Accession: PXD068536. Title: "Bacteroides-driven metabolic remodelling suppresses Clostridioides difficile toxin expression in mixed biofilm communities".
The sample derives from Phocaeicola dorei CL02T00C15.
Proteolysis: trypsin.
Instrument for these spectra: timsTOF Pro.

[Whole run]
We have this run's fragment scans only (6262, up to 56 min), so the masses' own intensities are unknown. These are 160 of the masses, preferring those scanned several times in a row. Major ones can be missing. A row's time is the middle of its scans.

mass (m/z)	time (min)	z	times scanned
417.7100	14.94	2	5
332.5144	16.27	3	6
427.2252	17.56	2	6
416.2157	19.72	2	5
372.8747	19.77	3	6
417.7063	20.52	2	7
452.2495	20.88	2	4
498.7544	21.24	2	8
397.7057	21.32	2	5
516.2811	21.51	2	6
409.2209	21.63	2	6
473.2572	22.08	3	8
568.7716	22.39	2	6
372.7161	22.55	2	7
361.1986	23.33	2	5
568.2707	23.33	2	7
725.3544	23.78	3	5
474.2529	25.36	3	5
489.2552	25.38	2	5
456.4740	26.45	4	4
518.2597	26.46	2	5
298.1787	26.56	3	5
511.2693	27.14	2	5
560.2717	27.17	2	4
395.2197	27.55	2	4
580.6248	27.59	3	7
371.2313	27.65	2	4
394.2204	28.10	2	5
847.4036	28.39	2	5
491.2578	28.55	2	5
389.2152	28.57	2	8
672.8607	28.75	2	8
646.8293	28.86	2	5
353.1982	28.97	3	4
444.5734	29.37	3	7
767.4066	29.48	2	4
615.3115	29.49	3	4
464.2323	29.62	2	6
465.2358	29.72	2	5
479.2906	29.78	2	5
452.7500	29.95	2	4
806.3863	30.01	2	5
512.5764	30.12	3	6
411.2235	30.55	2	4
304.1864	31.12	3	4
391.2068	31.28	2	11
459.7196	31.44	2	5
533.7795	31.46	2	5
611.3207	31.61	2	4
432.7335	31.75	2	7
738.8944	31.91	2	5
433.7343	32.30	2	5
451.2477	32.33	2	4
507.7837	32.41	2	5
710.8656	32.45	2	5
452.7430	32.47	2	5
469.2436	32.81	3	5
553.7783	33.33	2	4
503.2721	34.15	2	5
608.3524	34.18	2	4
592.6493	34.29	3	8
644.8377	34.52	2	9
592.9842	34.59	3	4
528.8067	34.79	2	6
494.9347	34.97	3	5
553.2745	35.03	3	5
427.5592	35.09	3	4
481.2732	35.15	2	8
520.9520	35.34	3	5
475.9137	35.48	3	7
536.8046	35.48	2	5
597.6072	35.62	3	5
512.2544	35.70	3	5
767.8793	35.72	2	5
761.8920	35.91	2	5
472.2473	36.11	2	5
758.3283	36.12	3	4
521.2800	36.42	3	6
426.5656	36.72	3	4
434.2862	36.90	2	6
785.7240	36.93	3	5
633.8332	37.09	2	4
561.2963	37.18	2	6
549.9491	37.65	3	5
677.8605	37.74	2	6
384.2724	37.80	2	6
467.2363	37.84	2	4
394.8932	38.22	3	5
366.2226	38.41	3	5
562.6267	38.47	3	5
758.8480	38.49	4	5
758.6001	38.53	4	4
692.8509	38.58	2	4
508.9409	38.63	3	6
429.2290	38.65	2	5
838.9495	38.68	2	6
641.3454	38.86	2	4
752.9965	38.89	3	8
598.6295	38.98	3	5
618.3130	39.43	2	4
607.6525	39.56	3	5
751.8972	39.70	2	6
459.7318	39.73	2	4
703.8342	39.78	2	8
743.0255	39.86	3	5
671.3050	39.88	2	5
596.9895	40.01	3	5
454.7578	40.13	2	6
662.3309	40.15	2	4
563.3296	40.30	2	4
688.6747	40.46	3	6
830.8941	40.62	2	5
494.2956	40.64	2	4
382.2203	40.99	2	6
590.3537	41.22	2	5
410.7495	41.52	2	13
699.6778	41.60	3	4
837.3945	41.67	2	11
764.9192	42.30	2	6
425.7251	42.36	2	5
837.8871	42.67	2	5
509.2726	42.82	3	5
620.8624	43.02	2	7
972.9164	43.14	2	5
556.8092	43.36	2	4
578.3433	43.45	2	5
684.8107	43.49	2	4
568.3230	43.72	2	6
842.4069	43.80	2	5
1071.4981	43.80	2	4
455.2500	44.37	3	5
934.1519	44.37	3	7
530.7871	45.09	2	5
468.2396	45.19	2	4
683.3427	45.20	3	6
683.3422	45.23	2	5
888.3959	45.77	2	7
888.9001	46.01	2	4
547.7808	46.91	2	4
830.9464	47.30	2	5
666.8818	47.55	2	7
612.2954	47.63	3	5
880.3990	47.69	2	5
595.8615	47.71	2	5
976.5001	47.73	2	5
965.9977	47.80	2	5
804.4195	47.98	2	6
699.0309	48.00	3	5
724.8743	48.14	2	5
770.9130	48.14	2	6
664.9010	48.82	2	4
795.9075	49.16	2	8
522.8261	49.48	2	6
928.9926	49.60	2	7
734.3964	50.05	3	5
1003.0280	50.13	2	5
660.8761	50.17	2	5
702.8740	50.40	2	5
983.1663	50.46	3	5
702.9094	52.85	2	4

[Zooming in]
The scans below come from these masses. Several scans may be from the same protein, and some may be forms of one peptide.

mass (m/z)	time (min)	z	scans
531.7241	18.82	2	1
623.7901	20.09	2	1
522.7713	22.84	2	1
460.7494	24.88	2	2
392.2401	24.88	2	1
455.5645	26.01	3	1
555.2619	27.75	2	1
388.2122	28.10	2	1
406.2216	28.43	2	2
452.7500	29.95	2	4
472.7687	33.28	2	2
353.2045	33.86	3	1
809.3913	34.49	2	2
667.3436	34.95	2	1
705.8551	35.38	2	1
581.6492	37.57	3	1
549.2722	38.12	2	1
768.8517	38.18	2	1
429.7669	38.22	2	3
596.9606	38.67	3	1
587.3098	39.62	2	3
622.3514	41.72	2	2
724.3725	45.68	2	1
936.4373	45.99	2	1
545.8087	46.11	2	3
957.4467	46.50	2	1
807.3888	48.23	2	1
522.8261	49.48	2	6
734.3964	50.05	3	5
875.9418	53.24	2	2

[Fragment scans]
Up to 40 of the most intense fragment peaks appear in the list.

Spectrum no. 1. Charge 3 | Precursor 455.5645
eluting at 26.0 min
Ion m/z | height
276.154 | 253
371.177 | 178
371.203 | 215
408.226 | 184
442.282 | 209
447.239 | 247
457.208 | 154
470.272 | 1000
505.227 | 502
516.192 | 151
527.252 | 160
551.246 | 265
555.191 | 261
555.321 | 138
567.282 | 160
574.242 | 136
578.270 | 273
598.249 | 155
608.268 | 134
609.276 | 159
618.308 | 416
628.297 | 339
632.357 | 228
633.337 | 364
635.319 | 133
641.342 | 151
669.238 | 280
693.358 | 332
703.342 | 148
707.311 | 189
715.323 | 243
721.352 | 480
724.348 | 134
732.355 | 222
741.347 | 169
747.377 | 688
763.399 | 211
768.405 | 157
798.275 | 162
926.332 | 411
Ions assigned: [(470.272, "b_4"), (747.377, "b_6"), (505.227, "y_4"), (618.308, "y_5"), (633.337, "b_5"), (276.154, "y_2"), (715.323, "y_6-NH3"), (732.355, "y_6"), (371.203, "b_3")]
Proposed peptides:
1) VRDVYNINDEK 99%
From: Phosphoribosylaminoimidazole-succinocarboxamide synthase (purC, A0A5C6LIW6)

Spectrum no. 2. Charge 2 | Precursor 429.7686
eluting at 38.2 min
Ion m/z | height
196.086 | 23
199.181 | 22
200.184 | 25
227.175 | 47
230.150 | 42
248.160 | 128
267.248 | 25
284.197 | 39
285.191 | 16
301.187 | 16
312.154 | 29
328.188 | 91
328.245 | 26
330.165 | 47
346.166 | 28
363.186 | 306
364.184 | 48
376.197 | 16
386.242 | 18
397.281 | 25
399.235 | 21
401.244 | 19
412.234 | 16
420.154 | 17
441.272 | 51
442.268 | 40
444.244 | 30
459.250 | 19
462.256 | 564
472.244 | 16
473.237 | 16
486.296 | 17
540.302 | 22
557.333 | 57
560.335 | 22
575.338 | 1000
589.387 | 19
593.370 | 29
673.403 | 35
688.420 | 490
Ions assigned: [(575.338, "y_5"), (462.256, "y_4"), (688.420, "y_6"), (363.186, "y_3"), (248.160, "y_2"), (328.188, "int(LVD)"), (557.333, "y_5-H2O"), (441.272, "int(ILVD)"), (227.175, "int(LI)"), (230.150, "y_2-H2O"), (284.197, "b_3"), (444.244, "y_4-H2O"), (593.370, "b_6-H2O"), (397.281, "b_4"), (199.181, "int(LI-CO)")]
Proposed peptides:
1) GLILVDTK 99%
From: Phosphoribosylaminoimidazole-succinocarboxamide synthase (purC, A0A5C6LIW6)

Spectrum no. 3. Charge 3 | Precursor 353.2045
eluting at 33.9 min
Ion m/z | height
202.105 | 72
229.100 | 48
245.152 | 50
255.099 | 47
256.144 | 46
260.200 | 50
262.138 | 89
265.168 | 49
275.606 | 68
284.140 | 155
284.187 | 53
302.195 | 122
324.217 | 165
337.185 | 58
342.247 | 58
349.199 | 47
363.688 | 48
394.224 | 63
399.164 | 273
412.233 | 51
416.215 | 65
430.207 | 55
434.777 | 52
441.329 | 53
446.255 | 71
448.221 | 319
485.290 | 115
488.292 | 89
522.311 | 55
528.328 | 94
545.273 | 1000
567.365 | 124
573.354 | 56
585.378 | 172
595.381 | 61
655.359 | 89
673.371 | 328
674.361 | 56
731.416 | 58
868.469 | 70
Ions assigned: [(545.273, "y_4"), (673.371, "y_5"), (448.221, "y_3"), (399.164, "int(PWD)"), (284.140, "int(PW)"), (262.138, "y_2"), (655.359, "y_5-H2O"), (337.185, "y_5^2"), (430.207, "y_3-H2O"), (412.233, "int(KPW)"), (256.144, "int(PW-CO)")]
Proposed peptides:
1) SIAIKPWDK 95%
From: Ribosome-recycling factor (frr, A0A076J0B7)

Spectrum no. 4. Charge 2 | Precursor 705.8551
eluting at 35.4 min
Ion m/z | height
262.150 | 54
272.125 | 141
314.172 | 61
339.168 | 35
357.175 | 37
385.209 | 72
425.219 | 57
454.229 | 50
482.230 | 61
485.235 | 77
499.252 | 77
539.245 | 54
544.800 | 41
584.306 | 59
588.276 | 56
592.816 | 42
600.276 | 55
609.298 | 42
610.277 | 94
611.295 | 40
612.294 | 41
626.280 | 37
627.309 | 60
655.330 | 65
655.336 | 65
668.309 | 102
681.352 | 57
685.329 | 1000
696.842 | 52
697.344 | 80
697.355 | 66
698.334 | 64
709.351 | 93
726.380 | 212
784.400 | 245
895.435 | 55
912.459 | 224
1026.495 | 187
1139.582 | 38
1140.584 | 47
Ions assigned: [(685.329, "y_5"), (784.400, "y_6"), (912.459, "y_7"), (726.380, "b_7"), (1026.495, "y_8"), (272.125, "b_3"), (668.309, "y_5-NH3"), (610.277, "b_6-NH3"), (709.351, "b_7-NH3"), (697.344, "prec-NH3^2"), (499.252, "b_5"), (485.235, "int(ELNQ)"), (385.209, "b_4"), (314.172, "int(AEL)"), (482.230, "b_5-NH3"), (627.309, "b_6"), (425.219, "y_3"), (588.276, "y_4"), (895.435, "y_7-NH3"), (262.150, "y_2"), (696.842, "prec-H2O^2"), (1140.584, "y_9 isotope"), (609.298, "b_6-H2O"), (1139.582, "y_9"), (357.175, "int(ELN)"), (339.168, "int(ELN-H2O)")]
Proposed peptides:
1) AAELNQVPYYSR 99%
From: SusD/RagB family nutrient-binding outer membrane lipoprotein (E1J06_18920, A0A4R4HEP0)

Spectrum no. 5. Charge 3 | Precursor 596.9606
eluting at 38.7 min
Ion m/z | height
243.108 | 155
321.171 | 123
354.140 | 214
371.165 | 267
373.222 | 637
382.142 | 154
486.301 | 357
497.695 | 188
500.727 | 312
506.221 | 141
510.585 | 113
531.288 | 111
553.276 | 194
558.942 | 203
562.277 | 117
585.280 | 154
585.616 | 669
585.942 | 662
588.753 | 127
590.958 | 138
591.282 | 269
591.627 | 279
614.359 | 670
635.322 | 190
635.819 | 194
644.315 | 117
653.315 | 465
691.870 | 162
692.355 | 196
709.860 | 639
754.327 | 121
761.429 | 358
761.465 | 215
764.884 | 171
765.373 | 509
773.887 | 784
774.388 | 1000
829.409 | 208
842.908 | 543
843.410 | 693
Ions assigned: [(774.388, "y_13^2 isotope"), (773.887, "y_13^2"), (614.359, "y_6"), (709.860, "y_12^2"), (373.222, "y_3"), (765.373, "y_13-NH3^2"), (653.315, "y_11^2"), (761.429, "y_7"), (486.301, "y_4"), (591.282, "prec-NH3^3"), (371.165, "b_3"), (354.140, "b_3-NH3"), (829.409, "y_14-NH3^2"), (558.942, "y_14^3"), (764.884, "y_13-H2O^2"), (243.108, "b_2"), (506.221, "b_8-NH3^2"), (590.958, "prec-H2O^3"), (644.315, "y_11-H2O^2"), (531.288, "y_9^2")]
Proposed peptides:
1) NQQLEDHYFGAIPTR 99%
From: Glutamine synthetase type III (E1J06_08415, A0AAX2R3M1)

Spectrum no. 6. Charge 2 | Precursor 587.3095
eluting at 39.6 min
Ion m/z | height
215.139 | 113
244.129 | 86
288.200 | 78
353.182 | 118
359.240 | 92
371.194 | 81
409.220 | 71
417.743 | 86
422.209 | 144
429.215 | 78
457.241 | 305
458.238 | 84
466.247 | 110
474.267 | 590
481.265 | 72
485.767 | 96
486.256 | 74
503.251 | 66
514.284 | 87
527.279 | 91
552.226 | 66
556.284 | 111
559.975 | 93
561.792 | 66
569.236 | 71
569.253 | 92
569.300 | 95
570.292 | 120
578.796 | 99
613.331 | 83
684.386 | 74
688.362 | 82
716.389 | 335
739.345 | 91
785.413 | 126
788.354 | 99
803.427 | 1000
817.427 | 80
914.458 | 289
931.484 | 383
Ions assigned: [(803.427, "y_7"), (474.267, "y_4"), (931.484, "y_8"), (716.389, "y_6"), (457.241, "y_4-NH3"), (914.458, "y_8-NH3"), (785.413, "y_7-H2O"), (353.182, "b_3-H2O"), (215.139, "a_2"), (466.247, "y_8^2"), (578.796, "prec-NH3^2"), (569.253, "b_5-H2O"), (359.240, "y_3"), (371.194, "b_3"), (288.200, "y_2")]
Proposed peptides:
1) ELQSELDALR 99%
From: Pantothenate synthetase (panC, A0AAE4LQM5)

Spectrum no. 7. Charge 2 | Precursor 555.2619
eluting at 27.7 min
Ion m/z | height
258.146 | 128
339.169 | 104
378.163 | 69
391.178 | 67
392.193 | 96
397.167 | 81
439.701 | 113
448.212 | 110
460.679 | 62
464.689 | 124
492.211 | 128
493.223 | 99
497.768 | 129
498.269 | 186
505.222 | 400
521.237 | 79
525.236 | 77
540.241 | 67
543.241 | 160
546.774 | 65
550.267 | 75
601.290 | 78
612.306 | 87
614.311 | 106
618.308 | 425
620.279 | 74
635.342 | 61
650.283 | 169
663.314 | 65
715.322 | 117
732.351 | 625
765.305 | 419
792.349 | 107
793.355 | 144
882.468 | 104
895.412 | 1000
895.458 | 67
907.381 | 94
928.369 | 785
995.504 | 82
Relative to scan 1, this peptide measures about 255.16 Da lighter. Shared peaks include that scan's y_4, y_5 and y_6. Shifted by that mass: that scan's b_6 to 492.211 (b_4 here).
Ions assigned: [(895.412, "y_7"), (732.351, "y_6"), (618.308, "y_5"), (505.222, "y_4"), (492.211, "b_4"), (258.146, "y_2-H2O"), (715.322, "y_6-NH3"), (439.701, "y_7-NH3^2"), (448.212, "y_7^2"), (601.290, "y_5-NH3"), (378.163, "b_3"), (391.178, "y_3")]
Proposed peptides:
1) DVYNINDEK 99%
From: Phosphoribosylaminoimidazole-succinocarboxamide synthase (purC, A0A5C6LIW6)

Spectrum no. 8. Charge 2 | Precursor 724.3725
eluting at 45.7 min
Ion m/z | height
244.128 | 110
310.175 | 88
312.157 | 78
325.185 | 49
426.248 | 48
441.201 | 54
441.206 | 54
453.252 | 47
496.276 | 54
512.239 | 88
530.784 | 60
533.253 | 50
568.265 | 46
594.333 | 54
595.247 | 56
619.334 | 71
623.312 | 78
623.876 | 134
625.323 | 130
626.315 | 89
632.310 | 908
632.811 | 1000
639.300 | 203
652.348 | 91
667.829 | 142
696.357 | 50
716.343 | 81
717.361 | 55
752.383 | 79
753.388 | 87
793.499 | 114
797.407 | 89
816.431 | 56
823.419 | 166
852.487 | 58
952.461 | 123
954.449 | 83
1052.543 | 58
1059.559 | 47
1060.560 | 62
Ions assigned: [(632.811, "y_11^2 isotope"), (632.310, "y_11^2"), (639.300, "y_5"), (823.419, "y_7"), (667.829, "y_12^2"), (625.323, "b_6"), (952.461, "y_8"), (512.239, "int(PDVEA)"), (310.175, "y_2"), (752.383, "y_6"), (312.157, "int(PDV)"), (623.312, "y_11-H2O^2"), (441.201, "int(PDVE)"), (496.276, "b_5"), (696.357, "b_7"), (568.265, "y_4")]
Proposed peptides:
1) IAPDVEALAEEYK 99%
From: Thioredoxin (trxA, A0A076IT73)

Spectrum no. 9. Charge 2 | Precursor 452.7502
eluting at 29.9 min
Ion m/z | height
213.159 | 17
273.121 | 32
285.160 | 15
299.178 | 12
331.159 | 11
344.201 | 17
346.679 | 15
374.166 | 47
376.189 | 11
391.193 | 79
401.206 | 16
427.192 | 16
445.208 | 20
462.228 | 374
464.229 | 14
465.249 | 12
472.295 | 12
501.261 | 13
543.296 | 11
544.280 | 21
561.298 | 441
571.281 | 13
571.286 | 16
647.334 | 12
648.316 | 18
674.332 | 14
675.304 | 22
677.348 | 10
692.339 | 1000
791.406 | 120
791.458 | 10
Ions assigned: [(692.339, "y_6"), (561.298, "y_5"), (462.228, "y_4"), (791.406, "y_7"), (391.193, "y_3"), (374.166, "y_3-NH3"), (273.121, "y_2-NH3"), (675.304, "y_6-NH3"), (445.208, "y_4-NH3"), (213.159, "b_2"), (344.201, "b_3"), (674.332, "y_6-H2O")]
Proposed peptides:
1) LVMVATDR 99%
From: Phosphoribosylaminoimidazole-succinocarboxamide synthase (purC, A0A5C6LIW6)

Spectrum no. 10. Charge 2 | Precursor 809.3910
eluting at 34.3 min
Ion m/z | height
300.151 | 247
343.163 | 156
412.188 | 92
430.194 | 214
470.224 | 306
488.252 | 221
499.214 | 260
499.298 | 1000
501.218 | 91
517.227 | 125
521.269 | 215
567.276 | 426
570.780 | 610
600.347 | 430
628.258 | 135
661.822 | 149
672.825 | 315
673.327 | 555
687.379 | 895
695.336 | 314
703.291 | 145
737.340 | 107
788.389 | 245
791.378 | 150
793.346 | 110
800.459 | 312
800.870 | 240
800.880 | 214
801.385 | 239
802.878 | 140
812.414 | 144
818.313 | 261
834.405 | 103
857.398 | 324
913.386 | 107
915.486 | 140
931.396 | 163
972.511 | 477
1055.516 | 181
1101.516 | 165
Ions assigned: [(499.298, "y_4"), (687.379, "y_6"), (972.511, "y_9"), (600.347, "y_5"), (695.336, "y_13^2"), (800.459, "y_7"), (818.313, "b_8"), (499.214, "b_5-H2O"), (801.385, "prec-NH3^2 isotope"), (430.194, "b_4"), (800.880, "prec-NH3^2"), (931.396, "b_9"), (343.163, "b_3"), (703.291, "b_7"), (915.486, "y_8"), (628.258, "b_6-H2O"), (517.227, "b_5"), (913.386, "b_9-H2O"), (412.188, "b_4-H2O")]
Proposed peptides:
1) DINSSEGDISTPNIR 99%
From: SusD/RagB family nutrient-binding outer membrane lipoprotein (E1J06_18920, A0A4R4HEP0)

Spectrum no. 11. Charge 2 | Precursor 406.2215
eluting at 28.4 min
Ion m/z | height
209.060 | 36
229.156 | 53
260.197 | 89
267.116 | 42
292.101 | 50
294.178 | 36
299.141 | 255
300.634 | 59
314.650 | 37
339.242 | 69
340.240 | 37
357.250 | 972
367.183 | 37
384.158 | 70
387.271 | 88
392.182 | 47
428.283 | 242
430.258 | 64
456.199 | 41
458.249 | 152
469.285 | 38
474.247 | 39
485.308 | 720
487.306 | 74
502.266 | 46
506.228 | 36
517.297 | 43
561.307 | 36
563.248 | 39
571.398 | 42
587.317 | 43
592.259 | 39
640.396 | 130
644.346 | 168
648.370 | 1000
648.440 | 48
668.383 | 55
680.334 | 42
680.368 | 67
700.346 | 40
Ions assigned: [(648.370, "y_6"), (357.250, "y_3"), (485.308, "y_5"), (299.141, "a_2"), (428.283, "y_4"), (260.197, "y_2"), (384.158, "b_3")]
Proposed peptides:
1) YYGAPLK 99%
From: SusD/RagB family nutrient-binding outer membrane lipoprotein (E1J06_18920, A0A4R4HEP0)

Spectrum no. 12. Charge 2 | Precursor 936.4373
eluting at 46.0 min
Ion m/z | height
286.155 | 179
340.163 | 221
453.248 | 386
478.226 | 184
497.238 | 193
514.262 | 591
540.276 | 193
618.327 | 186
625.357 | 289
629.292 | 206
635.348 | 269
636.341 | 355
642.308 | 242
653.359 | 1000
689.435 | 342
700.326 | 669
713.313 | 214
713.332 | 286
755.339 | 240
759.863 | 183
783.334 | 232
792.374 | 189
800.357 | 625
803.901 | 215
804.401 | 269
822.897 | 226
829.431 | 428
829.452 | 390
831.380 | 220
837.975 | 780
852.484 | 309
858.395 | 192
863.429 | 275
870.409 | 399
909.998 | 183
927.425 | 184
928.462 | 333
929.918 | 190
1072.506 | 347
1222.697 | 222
Ions assigned: [(700.326, "y_7"), (800.357, "b_7"), (514.262, "y_5"), (1072.506, "y_10"), (783.334, "b_7-NH3"), (340.163, "int(NPQ)"), (629.292, "b_5"), (497.238, "y_5-NH3"), (927.425, "prec-H2O^2"), (286.155, "b_2")]
Proposed peptides:
1) VWVDEGNPQFGEGPNLN 90%
From: SusD/RagB family nutrient-binding outer membrane lipoprotein (E1J06_18920, A0A4R4HEP0)

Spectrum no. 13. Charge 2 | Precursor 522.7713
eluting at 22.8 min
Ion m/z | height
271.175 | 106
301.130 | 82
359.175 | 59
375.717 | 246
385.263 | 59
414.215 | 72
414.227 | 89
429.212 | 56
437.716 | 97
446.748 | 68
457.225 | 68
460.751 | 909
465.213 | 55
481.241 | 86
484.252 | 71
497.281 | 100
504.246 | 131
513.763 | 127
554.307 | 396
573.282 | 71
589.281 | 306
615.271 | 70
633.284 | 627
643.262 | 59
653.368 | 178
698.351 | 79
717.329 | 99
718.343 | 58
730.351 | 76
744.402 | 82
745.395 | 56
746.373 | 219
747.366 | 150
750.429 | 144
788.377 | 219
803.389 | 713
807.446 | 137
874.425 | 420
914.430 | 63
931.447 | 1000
Ions assigned: [(931.447, "y_9"), (803.389, "y_7"), (633.284, "y_5"), (874.425, "y_8"), (746.373, "y_6"), (504.246, "y_4"), (513.763, "prec-H2O^2"), (437.716, "y_8^2"), (615.271, "y_5-H2O"), (457.225, "y_9-H2O^2")]
Proposed peptides:
1) IGAGLEENNK 99%
From: SusD/RagB family nutrient-binding outer membrane lipoprotein (E1J06_18920, A0A4R4HEP0)

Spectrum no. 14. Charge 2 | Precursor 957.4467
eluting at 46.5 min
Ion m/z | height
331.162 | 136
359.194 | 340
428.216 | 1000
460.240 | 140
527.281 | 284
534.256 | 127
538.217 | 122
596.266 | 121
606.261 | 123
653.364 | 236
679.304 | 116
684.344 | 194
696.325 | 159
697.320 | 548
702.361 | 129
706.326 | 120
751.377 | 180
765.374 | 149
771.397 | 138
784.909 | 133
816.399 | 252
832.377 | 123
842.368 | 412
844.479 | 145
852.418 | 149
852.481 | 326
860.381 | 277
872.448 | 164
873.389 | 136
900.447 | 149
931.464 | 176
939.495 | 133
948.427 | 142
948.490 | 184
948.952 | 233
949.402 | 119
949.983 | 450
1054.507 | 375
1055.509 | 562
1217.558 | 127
Ions assigned: [(697.320, "b_6"), (842.368, "b_7-H2O"), (1054.507, "y_10"), (359.194, "y_3"), (860.381, "b_7"), (948.427, "prec-H2O^2"), (460.240, "y_4"), (771.397, "y_7"), (1217.558, "y_11"), (596.266, "b_5"), (679.304, "b_6-H2O")]
Proposed peptides:
1) GIYDFTYPDAPDVTPDK 90%
From: SusD/RagB family nutrient-binding outer membrane lipoprotein (E1J06_18920, A0A4R4HEP0)

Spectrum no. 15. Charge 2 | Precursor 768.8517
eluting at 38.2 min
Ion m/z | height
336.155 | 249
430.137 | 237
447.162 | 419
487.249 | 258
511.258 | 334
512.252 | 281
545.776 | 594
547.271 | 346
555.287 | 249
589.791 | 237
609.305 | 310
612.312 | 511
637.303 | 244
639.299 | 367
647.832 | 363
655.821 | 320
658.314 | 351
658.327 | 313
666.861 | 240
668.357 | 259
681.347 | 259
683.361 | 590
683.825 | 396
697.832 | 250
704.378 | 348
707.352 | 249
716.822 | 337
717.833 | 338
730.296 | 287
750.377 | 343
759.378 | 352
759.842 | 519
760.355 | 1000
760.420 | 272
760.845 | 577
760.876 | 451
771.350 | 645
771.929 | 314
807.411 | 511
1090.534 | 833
Ions assigned: [(1090.534, "y_10"), (545.776, "y_10^2"), (759.842, "prec-H2O^2"), (807.411, "y_8"), (447.162, "b_5"), (750.377, "y_7"), (730.296, "b_7"), (637.303, "y_13-H2O^2"), (430.137, "b_5-NH3")]
Proposed peptides:
1) NMGGSPWGTSNVMAK 60%
From: Glycoside hydrolase (CE91St7_44750, A0A076JCE9), if the peptide is right

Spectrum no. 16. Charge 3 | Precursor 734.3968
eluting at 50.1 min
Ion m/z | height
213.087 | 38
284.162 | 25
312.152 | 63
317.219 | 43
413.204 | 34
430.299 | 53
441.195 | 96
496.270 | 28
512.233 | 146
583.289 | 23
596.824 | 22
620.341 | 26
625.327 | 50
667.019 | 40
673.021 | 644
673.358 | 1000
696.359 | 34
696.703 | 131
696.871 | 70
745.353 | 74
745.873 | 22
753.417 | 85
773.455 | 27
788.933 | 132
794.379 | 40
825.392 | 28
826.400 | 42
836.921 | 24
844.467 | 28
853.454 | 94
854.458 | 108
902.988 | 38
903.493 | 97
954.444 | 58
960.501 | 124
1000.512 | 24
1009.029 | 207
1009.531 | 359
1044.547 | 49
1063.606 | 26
Compared with scan 8, this peptide measures about 753.44 Da heavier. The peaks in common include that scan's b_5, b_6 and b_7. Shifted by that mass, divided by the ion's charge: that scan's y_2 to 1063.606 (y_9 here), y_11^2 to 1009.029 (y_18^2 here), y_12^2 to 1044.547 (y_19^2 here).
Ions assigned: [(673.358, "y_18^3 isotope"), (673.021, "y_18^3"), (1009.531, "b_10"), (1009.029, "y_18^2"), (512.233, "int(PDVEA)"), (788.933, "y_14^2"), (696.703, "y_19^3"), (960.501, "y_17^2"), (441.195, "int(PDVE)"), (853.454, "y_15^2"), (753.417, "y_13^2"), (696.871, "y_12^2"), (430.299, "y_4"), (625.327, "b_6"), (1044.547, "y_19^2"), (317.219, "y_3"), (902.988, "y_16^2"), (696.359, "b_7"), (496.270, "b_5"), (1063.606, "y_9"), (1000.512, "y_18-NH3^2"), (836.921, "b_15^2"), (596.824, "y_10^2")]
Proposed peptides:
1) IAPDVEALAEEYKDQVIIGK 99%
From: Thioredoxin (trxA, A0A076IT73)

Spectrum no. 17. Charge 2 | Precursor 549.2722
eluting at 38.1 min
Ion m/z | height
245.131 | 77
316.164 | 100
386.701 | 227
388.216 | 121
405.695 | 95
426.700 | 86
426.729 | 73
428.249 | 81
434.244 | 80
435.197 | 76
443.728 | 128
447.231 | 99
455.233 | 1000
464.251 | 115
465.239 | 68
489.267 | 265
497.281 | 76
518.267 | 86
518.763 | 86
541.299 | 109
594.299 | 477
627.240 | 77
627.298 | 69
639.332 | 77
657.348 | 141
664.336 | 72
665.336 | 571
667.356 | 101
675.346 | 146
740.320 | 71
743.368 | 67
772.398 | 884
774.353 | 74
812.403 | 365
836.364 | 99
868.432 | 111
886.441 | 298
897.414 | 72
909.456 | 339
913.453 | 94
Ions assigned: [(455.233, "y_8^2"), (665.336, "y_6"), (594.299, "y_5"), (812.403, "y_7"), (909.456, "y_8"), (316.164, "int(PFA)"), (447.231, "y_4")]
Proposed peptides:
1) TSPFAFTGNR 99%
From: Glutamine synthetase type III (E1J06_08415, A0AAX2R3M1)

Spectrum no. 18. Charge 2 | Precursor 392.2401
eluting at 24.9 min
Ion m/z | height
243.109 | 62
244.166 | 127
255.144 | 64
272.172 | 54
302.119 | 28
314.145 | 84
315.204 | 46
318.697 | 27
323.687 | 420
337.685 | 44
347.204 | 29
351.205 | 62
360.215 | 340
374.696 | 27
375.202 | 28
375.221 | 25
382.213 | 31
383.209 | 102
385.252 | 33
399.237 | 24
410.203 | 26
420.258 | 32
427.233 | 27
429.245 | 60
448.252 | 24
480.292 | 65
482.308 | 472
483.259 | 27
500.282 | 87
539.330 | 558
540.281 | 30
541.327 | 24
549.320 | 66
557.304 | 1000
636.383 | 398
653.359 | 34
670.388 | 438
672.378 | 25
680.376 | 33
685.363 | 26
Ions assigned: [(557.304, "y_6"), (670.388, "y_7"), (244.166, "y_2"), (500.282, "y_5"), (314.145, "int(GANA)"), (243.109, "int(GAN)"), (429.245, "y_4"), (315.204, "y_3"), (653.359, "y_7-NH3"), (540.281, "y_6-NH3"), (483.259, "y_5-NH3")]
Proposed peptides:
1) LLGANAPK 99%
From: SusD/RagB family nutrient-binding outer membrane lipoprotein (E1J06_18920, A0A4R4HEP0)

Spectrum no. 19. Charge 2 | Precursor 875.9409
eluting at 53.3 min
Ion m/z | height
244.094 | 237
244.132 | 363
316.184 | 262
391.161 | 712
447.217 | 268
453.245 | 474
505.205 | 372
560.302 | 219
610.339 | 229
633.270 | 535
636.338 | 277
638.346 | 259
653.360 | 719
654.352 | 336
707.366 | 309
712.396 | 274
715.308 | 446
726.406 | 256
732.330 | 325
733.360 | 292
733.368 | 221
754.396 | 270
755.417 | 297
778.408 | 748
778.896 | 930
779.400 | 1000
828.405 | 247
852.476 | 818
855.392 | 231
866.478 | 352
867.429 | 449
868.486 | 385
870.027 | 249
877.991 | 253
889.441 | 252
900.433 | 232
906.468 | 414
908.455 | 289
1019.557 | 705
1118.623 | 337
Ions assigned: [(778.408, "y_7"), (391.161, "b_3"), (1019.557, "y_9"), (633.270, "b_6"), (867.429, "prec-NH3^2"), (715.308, "b_7-NH3"), (906.468, "y_8"), (505.205, "b_4"), (1118.623, "y_10"), (732.330, "b_7"), (707.366, "y_6"), (754.396, "y_14^2"), (447.217, "y_4"), (889.441, "y_8-NH3"), (828.405, "b_8-NH3"), (244.094, "b_2"), (560.302, "y_5")]
Proposed peptides:
1) NEFNGAVIQAFLDQGK 99%
From: SusD/RagB family nutrient-binding outer membrane lipoprotein (E1J06_18920, A0A4R4HEP0)

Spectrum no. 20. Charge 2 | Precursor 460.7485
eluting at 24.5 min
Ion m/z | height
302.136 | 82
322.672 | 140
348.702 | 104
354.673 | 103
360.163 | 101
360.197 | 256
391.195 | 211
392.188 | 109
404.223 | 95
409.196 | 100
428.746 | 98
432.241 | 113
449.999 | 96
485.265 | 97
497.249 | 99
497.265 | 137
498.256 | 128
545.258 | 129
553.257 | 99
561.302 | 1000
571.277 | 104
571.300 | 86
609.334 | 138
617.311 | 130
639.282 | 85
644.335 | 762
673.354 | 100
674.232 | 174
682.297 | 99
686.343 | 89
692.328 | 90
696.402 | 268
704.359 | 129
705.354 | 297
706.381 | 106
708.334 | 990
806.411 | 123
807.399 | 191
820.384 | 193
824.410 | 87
Against scan 9, this peptide measures about 16.00 Da heavier. Recurring here: that scan's y_3 and y_5. Moved by the same mass: that scan's b_3 to 360.197, y_6 to 708.334, y_7 to 807.399.
Ions assigned: [(561.302, "y_5"), (708.334, "y_6"), (644.335, "y_6-CH4SO"), (360.197, "b_3"), (391.195, "y_3"), (807.399, "y_7"), (322.672, "y_6-CH4SO^2"), (354.673, "y_6^2")]
Proposed peptides:
1) LVM[Oxidation]VATDR 95%
From: Phosphoribosylaminoimidazole-succinocarboxamide synthase (purC, A0A5C6LIW6)

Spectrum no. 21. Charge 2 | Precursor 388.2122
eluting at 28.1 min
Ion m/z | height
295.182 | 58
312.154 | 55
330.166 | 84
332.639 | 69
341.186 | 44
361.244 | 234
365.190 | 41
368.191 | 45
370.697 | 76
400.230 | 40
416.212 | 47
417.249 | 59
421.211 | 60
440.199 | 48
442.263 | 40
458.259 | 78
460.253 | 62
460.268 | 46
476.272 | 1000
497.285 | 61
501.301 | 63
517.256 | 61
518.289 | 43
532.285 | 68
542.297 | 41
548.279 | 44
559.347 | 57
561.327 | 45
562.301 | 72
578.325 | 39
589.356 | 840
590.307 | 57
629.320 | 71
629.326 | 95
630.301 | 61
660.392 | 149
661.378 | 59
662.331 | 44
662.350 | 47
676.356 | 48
Ions assigned: [(476.272, "y_4"), (589.356, "y_5"), (361.244, "y_3"), (660.392, "y_6"), (330.166, "int(IDT)"), (458.259, "y_4-H2O"), (629.320, "b_6"), (295.182, "y_5^2"), (312.154, "int(IDT-H2O)")]
Proposed peptides:
1) DAIDTLK 98%
From: Ribosome-recycling factor (frr, A0A076J0B7)

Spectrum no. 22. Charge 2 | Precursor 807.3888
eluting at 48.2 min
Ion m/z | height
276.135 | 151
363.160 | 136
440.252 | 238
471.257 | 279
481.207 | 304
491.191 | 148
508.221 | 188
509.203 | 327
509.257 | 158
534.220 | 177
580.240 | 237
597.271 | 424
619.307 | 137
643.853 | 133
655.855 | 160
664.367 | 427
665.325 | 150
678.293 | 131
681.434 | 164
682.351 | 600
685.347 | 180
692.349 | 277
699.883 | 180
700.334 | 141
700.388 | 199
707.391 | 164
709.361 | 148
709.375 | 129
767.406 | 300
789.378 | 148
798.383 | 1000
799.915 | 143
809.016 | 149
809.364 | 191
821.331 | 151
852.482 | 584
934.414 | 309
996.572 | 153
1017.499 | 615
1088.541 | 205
Ions assigned: [(798.383, "prec-H2O^2"), (1017.499, "y_9"), (597.271, "b_5"), (509.203, "b_4-NH3"), (692.349, "y_6"), (580.240, "b_5-NH3"), (1088.541, "y_10"), (508.221, "b_4-H2O"), (509.257, "y_9^2"), (276.135, "b_2"), (789.378, "b_7-H2O"), (363.160, "b_3")]
Proposed peptides:
1) QFSYAPLDTVMEGR 90%
From: Pantothenate synthetase (panC, A0AAE4LQM5)

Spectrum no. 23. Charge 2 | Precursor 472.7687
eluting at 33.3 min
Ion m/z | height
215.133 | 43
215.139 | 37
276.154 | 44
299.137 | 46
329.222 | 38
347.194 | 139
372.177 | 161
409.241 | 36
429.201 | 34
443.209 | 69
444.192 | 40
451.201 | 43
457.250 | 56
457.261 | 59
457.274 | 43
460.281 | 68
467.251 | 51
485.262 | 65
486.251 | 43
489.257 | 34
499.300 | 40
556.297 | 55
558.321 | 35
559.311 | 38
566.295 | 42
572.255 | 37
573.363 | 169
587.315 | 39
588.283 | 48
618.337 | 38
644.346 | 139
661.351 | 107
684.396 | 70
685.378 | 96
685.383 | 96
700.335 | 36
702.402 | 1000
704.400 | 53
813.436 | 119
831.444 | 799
Ions assigned: [(702.402, "y_6"), (831.444, "y_7"), (573.363, "y_5"), (372.177, "b_3"), (347.194, "y_3"), (813.436, "y_7-H2O"), (685.378, "y_6-NH3"), (684.396, "y_6-H2O"), (460.281, "y_4"), (485.262, "b_4"), (467.251, "b_4-H2O"), (276.154, "y_2"), (215.139, "a_2")]
Proposed peptides:
1) IEELLAEK 99%
From: Ribosome-recycling factor (frr, A0A076J0B7)

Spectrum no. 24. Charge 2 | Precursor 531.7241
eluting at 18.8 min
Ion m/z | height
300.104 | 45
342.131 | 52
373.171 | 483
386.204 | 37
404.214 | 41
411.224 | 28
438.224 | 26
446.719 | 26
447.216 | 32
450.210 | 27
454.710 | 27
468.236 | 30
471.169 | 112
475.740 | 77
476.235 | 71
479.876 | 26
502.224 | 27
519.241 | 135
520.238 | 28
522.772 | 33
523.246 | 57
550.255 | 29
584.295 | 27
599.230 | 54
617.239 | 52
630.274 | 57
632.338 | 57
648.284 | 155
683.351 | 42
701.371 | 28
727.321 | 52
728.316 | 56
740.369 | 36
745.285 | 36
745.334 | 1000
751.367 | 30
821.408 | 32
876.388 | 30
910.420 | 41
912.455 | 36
Ions assigned: [(745.334, "y_6"), (373.171, "y_6^2"), (648.284, "y_5"), (519.241, "y_4"), (471.169, "int(PEDE)"), (630.274, "y_5-H2O"), (728.316, "y_6-NH3"), (599.230, "int(PEDEQ)"), (342.131, "int(PED)"), (727.321, "y_6-H2O"), (300.104, "b_3-H2O"), (404.214, "y_3"), (386.204, "y_3-H2O")]
Proposed peptides:
1) EGMPEDEQK 99%
From: Ribosome-recycling factor (frr, A0A076J0B7)

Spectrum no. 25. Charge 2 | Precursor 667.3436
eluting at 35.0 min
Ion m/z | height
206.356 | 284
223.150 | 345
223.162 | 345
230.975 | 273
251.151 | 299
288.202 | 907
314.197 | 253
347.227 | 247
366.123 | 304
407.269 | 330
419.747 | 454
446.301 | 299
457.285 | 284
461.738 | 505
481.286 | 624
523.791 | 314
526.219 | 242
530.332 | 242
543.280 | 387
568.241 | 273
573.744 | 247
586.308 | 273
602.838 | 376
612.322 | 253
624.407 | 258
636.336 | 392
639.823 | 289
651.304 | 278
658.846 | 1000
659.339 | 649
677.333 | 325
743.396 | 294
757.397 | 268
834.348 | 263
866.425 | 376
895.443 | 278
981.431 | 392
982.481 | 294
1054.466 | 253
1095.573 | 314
Ions assigned: [(288.202, "y_2"), (251.151, "b_2"), (982.481, "y_8"), (895.443, "y_7"), (530.332, "y_4")]
Proposed peptides:
1) HLTSDYSLEIR 90%
From: DUF4251 domain-containing protein (CE91St7_06870, A0A076J2T9)

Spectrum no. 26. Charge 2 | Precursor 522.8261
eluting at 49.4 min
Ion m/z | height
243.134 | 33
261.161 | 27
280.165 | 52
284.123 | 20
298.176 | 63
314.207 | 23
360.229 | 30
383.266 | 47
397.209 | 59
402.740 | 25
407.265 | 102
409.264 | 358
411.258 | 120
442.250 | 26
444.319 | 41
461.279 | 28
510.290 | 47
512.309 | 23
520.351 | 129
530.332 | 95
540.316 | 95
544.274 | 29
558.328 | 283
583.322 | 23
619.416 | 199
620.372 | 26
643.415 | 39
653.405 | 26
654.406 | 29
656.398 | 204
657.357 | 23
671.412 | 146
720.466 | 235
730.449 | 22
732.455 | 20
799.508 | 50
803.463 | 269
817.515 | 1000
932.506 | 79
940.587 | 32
Ions assigned: [(817.515, "y_7"), (409.264, "y_7^2"), (558.328, "int(PTVLF)"), (720.466, "y_6"), (619.416, "y_5"), (671.412, "int(PTVLFI)"), (520.351, "y_4"), (411.258, "int(IPTV)"), (407.265, "y_3"), (298.176, "int(PTV)"), (280.165, "int(PTV-H2O)"), (799.508, "y_7-H2O"), (360.229, "int(VLF)"), (461.279, "int(TVLF)"), (261.161, "int(LF)"), (620.372, "b_6-H2O"), (314.207, "int(TVL)")]
Proposed peptides:
1) NIPTVLFIK 99%
From: Thioredoxin (trxA, A0A076IT73)

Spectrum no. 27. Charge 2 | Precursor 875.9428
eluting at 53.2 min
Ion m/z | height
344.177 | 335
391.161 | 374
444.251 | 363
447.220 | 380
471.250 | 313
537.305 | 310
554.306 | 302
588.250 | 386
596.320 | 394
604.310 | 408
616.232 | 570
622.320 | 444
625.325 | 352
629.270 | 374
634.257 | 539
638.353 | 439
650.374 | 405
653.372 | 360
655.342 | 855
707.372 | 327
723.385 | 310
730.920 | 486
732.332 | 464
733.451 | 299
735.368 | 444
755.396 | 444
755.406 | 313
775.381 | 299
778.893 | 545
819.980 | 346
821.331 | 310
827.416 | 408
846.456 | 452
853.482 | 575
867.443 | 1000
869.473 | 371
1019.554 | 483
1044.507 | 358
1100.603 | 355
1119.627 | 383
The same precursor as scan 19 and at about the same time. Shared peaks include that scan's b_3, b_7, y_4, y_6 and y_9.
Ions assigned: [(616.232, "b_6-NH3"), (1019.554, "y_9"), (732.332, "b_7"), (447.220, "y_4"), (391.161, "b_3"), (1044.507, "b_10"), (1100.603, "y_10-H2O"), (707.372, "y_6")]
Proposed peptides:
1) NEFNGAVIQAFLDQGK 90%
From: SusD/RagB family nutrient-binding outer membrane lipoprotein (E1J06_18920, A0A4R4HEP0)

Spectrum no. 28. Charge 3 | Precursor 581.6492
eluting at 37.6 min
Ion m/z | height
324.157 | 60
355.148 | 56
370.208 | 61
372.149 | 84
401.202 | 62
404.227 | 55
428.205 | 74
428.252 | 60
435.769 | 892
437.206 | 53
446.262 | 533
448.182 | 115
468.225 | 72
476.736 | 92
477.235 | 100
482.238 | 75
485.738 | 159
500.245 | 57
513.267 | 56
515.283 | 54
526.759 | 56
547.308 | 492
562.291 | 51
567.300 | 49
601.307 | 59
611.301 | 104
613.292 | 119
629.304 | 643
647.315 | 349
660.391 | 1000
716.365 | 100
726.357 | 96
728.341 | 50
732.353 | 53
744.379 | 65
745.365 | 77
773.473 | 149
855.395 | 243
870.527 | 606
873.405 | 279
Ions assigned: [(660.391, "y_6"), (435.769, "y_8^2"), (629.304, "b_5-H2O"), (870.527, "y_8"), (446.262, "y_4"), (547.308, "y_5"), (647.315, "b_5"), (873.405, "b_7"), (855.395, "b_7-H2O"), (485.738, "b_8^2"), (773.473, "y_7"), (477.235, "b_8-H2O^2 isotope"), (726.357, "b_6-H2O"), (476.736, "b_8-H2O^2"), (372.149, "b_3"), (482.238, "b_4-H2O"), (428.205, "b_7-H2O^2"), (744.379, "b_6"), (401.202, "int(TPTT)"), (428.252, "y_4-H2O"), (324.157, "b_5^2"), (500.245, "b_4"), (404.227, "int(QKF)"), (437.206, "b_7^2")]
Proposed peptides:
1) ENQKFPEPIITPTTK 99%
From: Phosphoribosylaminoimidazole-succinocarboxamide synthase (purC, A0A5C6LIW6)

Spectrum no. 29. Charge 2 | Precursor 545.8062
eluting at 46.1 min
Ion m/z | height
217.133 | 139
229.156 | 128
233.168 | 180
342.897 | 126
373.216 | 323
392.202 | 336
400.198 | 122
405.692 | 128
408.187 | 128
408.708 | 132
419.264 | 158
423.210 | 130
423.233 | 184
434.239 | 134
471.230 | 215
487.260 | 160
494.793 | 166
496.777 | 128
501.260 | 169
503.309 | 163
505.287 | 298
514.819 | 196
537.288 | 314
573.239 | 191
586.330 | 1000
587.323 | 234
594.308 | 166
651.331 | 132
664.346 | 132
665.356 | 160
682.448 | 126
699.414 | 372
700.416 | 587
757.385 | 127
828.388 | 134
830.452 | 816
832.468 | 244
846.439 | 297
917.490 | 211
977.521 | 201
Ions assigned: [(586.330, "y_5"), (830.452, "y_7"), (699.414, "y_6"), (392.202, "b_3"), (373.216, "y_3"), (537.288, "prec-NH3^2"), (505.287, "b_4"), (977.521, "y_8"), (233.168, "a_2"), (487.260, "y_4")]
Proposed peptides:
1) LFMIVNPTR 99%
From: Pantothenate synthetase (panC, A0AAE4LQM5)

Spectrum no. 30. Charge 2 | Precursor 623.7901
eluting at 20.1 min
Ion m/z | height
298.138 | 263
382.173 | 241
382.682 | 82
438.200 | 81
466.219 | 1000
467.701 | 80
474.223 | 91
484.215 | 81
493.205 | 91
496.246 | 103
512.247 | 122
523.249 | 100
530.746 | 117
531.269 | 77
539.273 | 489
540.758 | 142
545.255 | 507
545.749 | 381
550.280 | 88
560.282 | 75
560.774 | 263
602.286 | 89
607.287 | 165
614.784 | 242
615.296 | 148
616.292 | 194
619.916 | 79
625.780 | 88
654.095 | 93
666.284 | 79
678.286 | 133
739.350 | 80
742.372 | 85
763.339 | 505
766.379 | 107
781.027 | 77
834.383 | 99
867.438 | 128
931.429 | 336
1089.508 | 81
Ions assigned: [(466.219, "y_8^2"), (763.339, "y_6"), (931.429, "y_8"), (298.138, "b_3-H2O"), (614.784, "prec-H2O^2"), (382.173, "y_6^2"), (834.383, "y_7"), (602.286, "y_5-CH4SO"), (666.284, "y_5")]
Proposed peptides:
1) VSEPAPTDQM[Oxidation]R 99%
From: SusD/RagB family nutrient-binding outer membrane lipoprotein (E1J06_18920, A0A4R4HEP0)

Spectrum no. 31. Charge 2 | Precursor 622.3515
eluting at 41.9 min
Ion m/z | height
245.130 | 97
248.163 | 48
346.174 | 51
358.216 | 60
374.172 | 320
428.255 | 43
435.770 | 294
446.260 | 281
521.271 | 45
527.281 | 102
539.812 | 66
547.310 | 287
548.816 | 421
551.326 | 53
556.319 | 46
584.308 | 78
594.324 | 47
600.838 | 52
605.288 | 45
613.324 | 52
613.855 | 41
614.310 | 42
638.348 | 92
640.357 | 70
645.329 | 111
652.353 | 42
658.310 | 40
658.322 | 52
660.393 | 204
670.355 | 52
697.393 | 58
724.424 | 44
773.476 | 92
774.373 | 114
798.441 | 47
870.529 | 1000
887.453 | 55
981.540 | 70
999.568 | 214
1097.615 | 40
Compared with scan 28, this peptide measures about 499.24 Da lighter. Shared peaks include scan 28's y_4, y_5, y_6, y_7, y_8 and y_8^2. Shifted by that mass: scan 28's b_7 to 374.172 (b_3 here).
Ions assigned: [(870.529, "y_8"), (548.816, "y_10^2"), (374.172, "b_3"), (435.770, "y_8^2"), (547.310, "y_5"), (446.260, "y_4"), (999.568, "y_9"), (660.393, "y_6"), (245.130, "b_2"), (773.476, "y_7"), (584.308, "b_5"), (539.812, "y_10-H2O^2"), (697.393, "b_6"), (346.174, "a_3"), (248.163, "y_2"), (798.441, "b_7"), (428.255, "y_4-H2O")]
Proposed peptides:
1) FPEPIITPTTK 99%
From: Phosphoribosylaminoimidazole-succinocarboxamide synthase (purC, A0A5C6LIW6)

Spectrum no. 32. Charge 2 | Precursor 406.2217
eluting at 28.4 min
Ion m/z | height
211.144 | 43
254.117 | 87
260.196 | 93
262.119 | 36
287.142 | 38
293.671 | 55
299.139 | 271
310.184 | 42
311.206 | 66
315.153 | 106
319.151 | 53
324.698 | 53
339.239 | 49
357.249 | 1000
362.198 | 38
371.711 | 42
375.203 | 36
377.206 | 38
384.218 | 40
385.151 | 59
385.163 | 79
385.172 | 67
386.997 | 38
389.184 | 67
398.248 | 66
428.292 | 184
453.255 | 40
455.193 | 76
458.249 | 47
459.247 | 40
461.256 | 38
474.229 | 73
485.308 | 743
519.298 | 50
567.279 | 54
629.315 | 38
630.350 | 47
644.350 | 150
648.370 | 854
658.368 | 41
The same precursor as scan 11 and at about the same time. Recurring here: scan 11's y_2, y_3, y_4, y_5 and y_6.
Ions assigned: [(357.249, "y_3"), (648.370, "y_6"), (485.308, "y_5"), (299.139, "a_2"), (428.292, "y_4"), (260.196, "y_2"), (455.193, "b_4"), (389.184, "int(YGAP)"), (339.239, "y_3-H2O"), (211.144, "int(PL)")]
Proposed peptides:
1) YYGAPLK 99%
From: SusD/RagB family nutrient-binding outer membrane lipoprotein (E1J06_18920, A0A4R4HEP0)

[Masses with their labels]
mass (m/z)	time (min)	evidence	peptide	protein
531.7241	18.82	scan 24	EGMPEDEQK	frr
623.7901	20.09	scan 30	VSEPAPTDQM[Oxidation]R	SusD/RagB family nutrient-binding outer membrane lipoprotein (A0A4R4HEP0)
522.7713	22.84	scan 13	IGAGLEENNK	SusD/RagB family nutrient-binding outer membrane lipoprotein (A0A4R4HEP0)
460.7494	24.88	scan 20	LVM[Oxidation]VATDR	purC
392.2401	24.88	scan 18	LLGANAPK	SusD/RagB family nutrient-binding outer membrane lipoprotein (A0A4R4HEP0)
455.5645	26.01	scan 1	VRDVYNINDEK	purC
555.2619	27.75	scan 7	DVYNINDEK	purC
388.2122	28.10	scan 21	DAIDTLK	frr
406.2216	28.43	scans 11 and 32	YYGAPLK	SusD/RagB family nutrient-binding outer membrane lipoprotein (A0A4R4HEP0)
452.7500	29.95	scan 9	LVMVATDR	purC
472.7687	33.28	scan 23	IEELLAEK	frr
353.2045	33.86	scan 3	SIAIKPWDK	frr
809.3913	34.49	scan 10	DINSSEGDISTPNIR	SusD/RagB family nutrient-binding outer membrane lipoprotein (A0A4R4HEP0)
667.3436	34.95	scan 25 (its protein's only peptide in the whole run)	HLTSDYSLEIR	DUF4251 domain-containing protein (A0A076J2T9) (rests on one peptide)
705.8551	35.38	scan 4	AAELNQVPYYSR	SusD/RagB family nutrient-binding outer membrane lipoprotein (A0A4R4HEP0)
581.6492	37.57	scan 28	ENQKFPEPIITPTTK	purC
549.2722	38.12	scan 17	TSPFAFTGNR	Glutamine synthetase type III (A0AAX2R3M1)
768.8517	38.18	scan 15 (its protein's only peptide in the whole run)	NMGGSPWGTSNVMAK (uncertain)	Glycoside hydrolase (A0A076JCE9), if the peptide is right (rests on one peptide)
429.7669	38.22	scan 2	GLILVDTK	purC
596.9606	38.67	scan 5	NQQLEDHYFGAIPTR	Glutamine synthetase type III (A0AAX2R3M1)
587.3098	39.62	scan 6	ELQSELDALR	panC
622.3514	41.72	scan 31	FPEPIITPTTK	purC
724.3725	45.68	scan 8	IAPDVEALAEEYK	trxA
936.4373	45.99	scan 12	VWVDEGNPQFGEGPNLN	SusD/RagB family nutrient-binding outer membrane lipoprotein (A0A4R4HEP0)
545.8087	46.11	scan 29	LFMIVNPTR	panC
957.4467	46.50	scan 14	GIYDFTYPDAPDVTPDK	SusD/RagB family nutrient-binding outer membrane lipoprotein (A0A4R4HEP0)
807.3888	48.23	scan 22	QFSYAPLDTVMEGR	panC
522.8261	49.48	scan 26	NIPTVLFIK	trxA
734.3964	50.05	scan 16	IAPDVEALAEEYKDQVIIGK	trxA
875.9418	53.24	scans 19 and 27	NEFNGAVIQAFLDQGK	SusD/RagB family nutrient-binding outer membrane lipoprotein (A0A4R4HEP0)

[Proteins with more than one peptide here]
- Scans 1, 2, 7, 9, 20, 28 and 31: 6 peptides of Phosphoribosylaminoimidazole-succinocarboxamide synthase (purC, A0A5C6LIW6). These scans cover residues 23-41, 132-146 and 194-201 of its 314 residues.
- Scans 3, 21, 23 and 24: 4 peptides of Ribosome-recycling factor (frr, A0A076J0B7). These scans cover residues 66-74, 136-142, 147-155 and 172-179 of its 186 residues.
- Scans 4, 10, 11, 12, 13, 14, 18, 19, 27, 30 and 32: 9 peptides of SusD/RagB family nutrient-binding outer membrane lipoprotein (E1J06_18920, A0A4R4HEP0). These scans cover residues 26-40, 295-310, 340-356, 391-407, 433-440, 460-471, 564-574 and 603-619 of its 619 residues.
- Scans 5 and 17: 2 peptides of Glutamine synthetase type III (E1J06_08415, A0AAX2R3M1). These scans cover residues 247-261 and 461-470 of its 729 residues.
- Scans 6, 22 and 29: 3 peptides of Pantothenate synthetase (panC, A0AAE4LQM5). These scans cover residues 9-18, 106-119 and 135-143 of its 282 residues.
- Scans 8, 16 and 26: 3 peptides of Thioredoxin (trxA, A0A076IT73). These scans cover residues 35-54 and 71-79 of its 104 residues.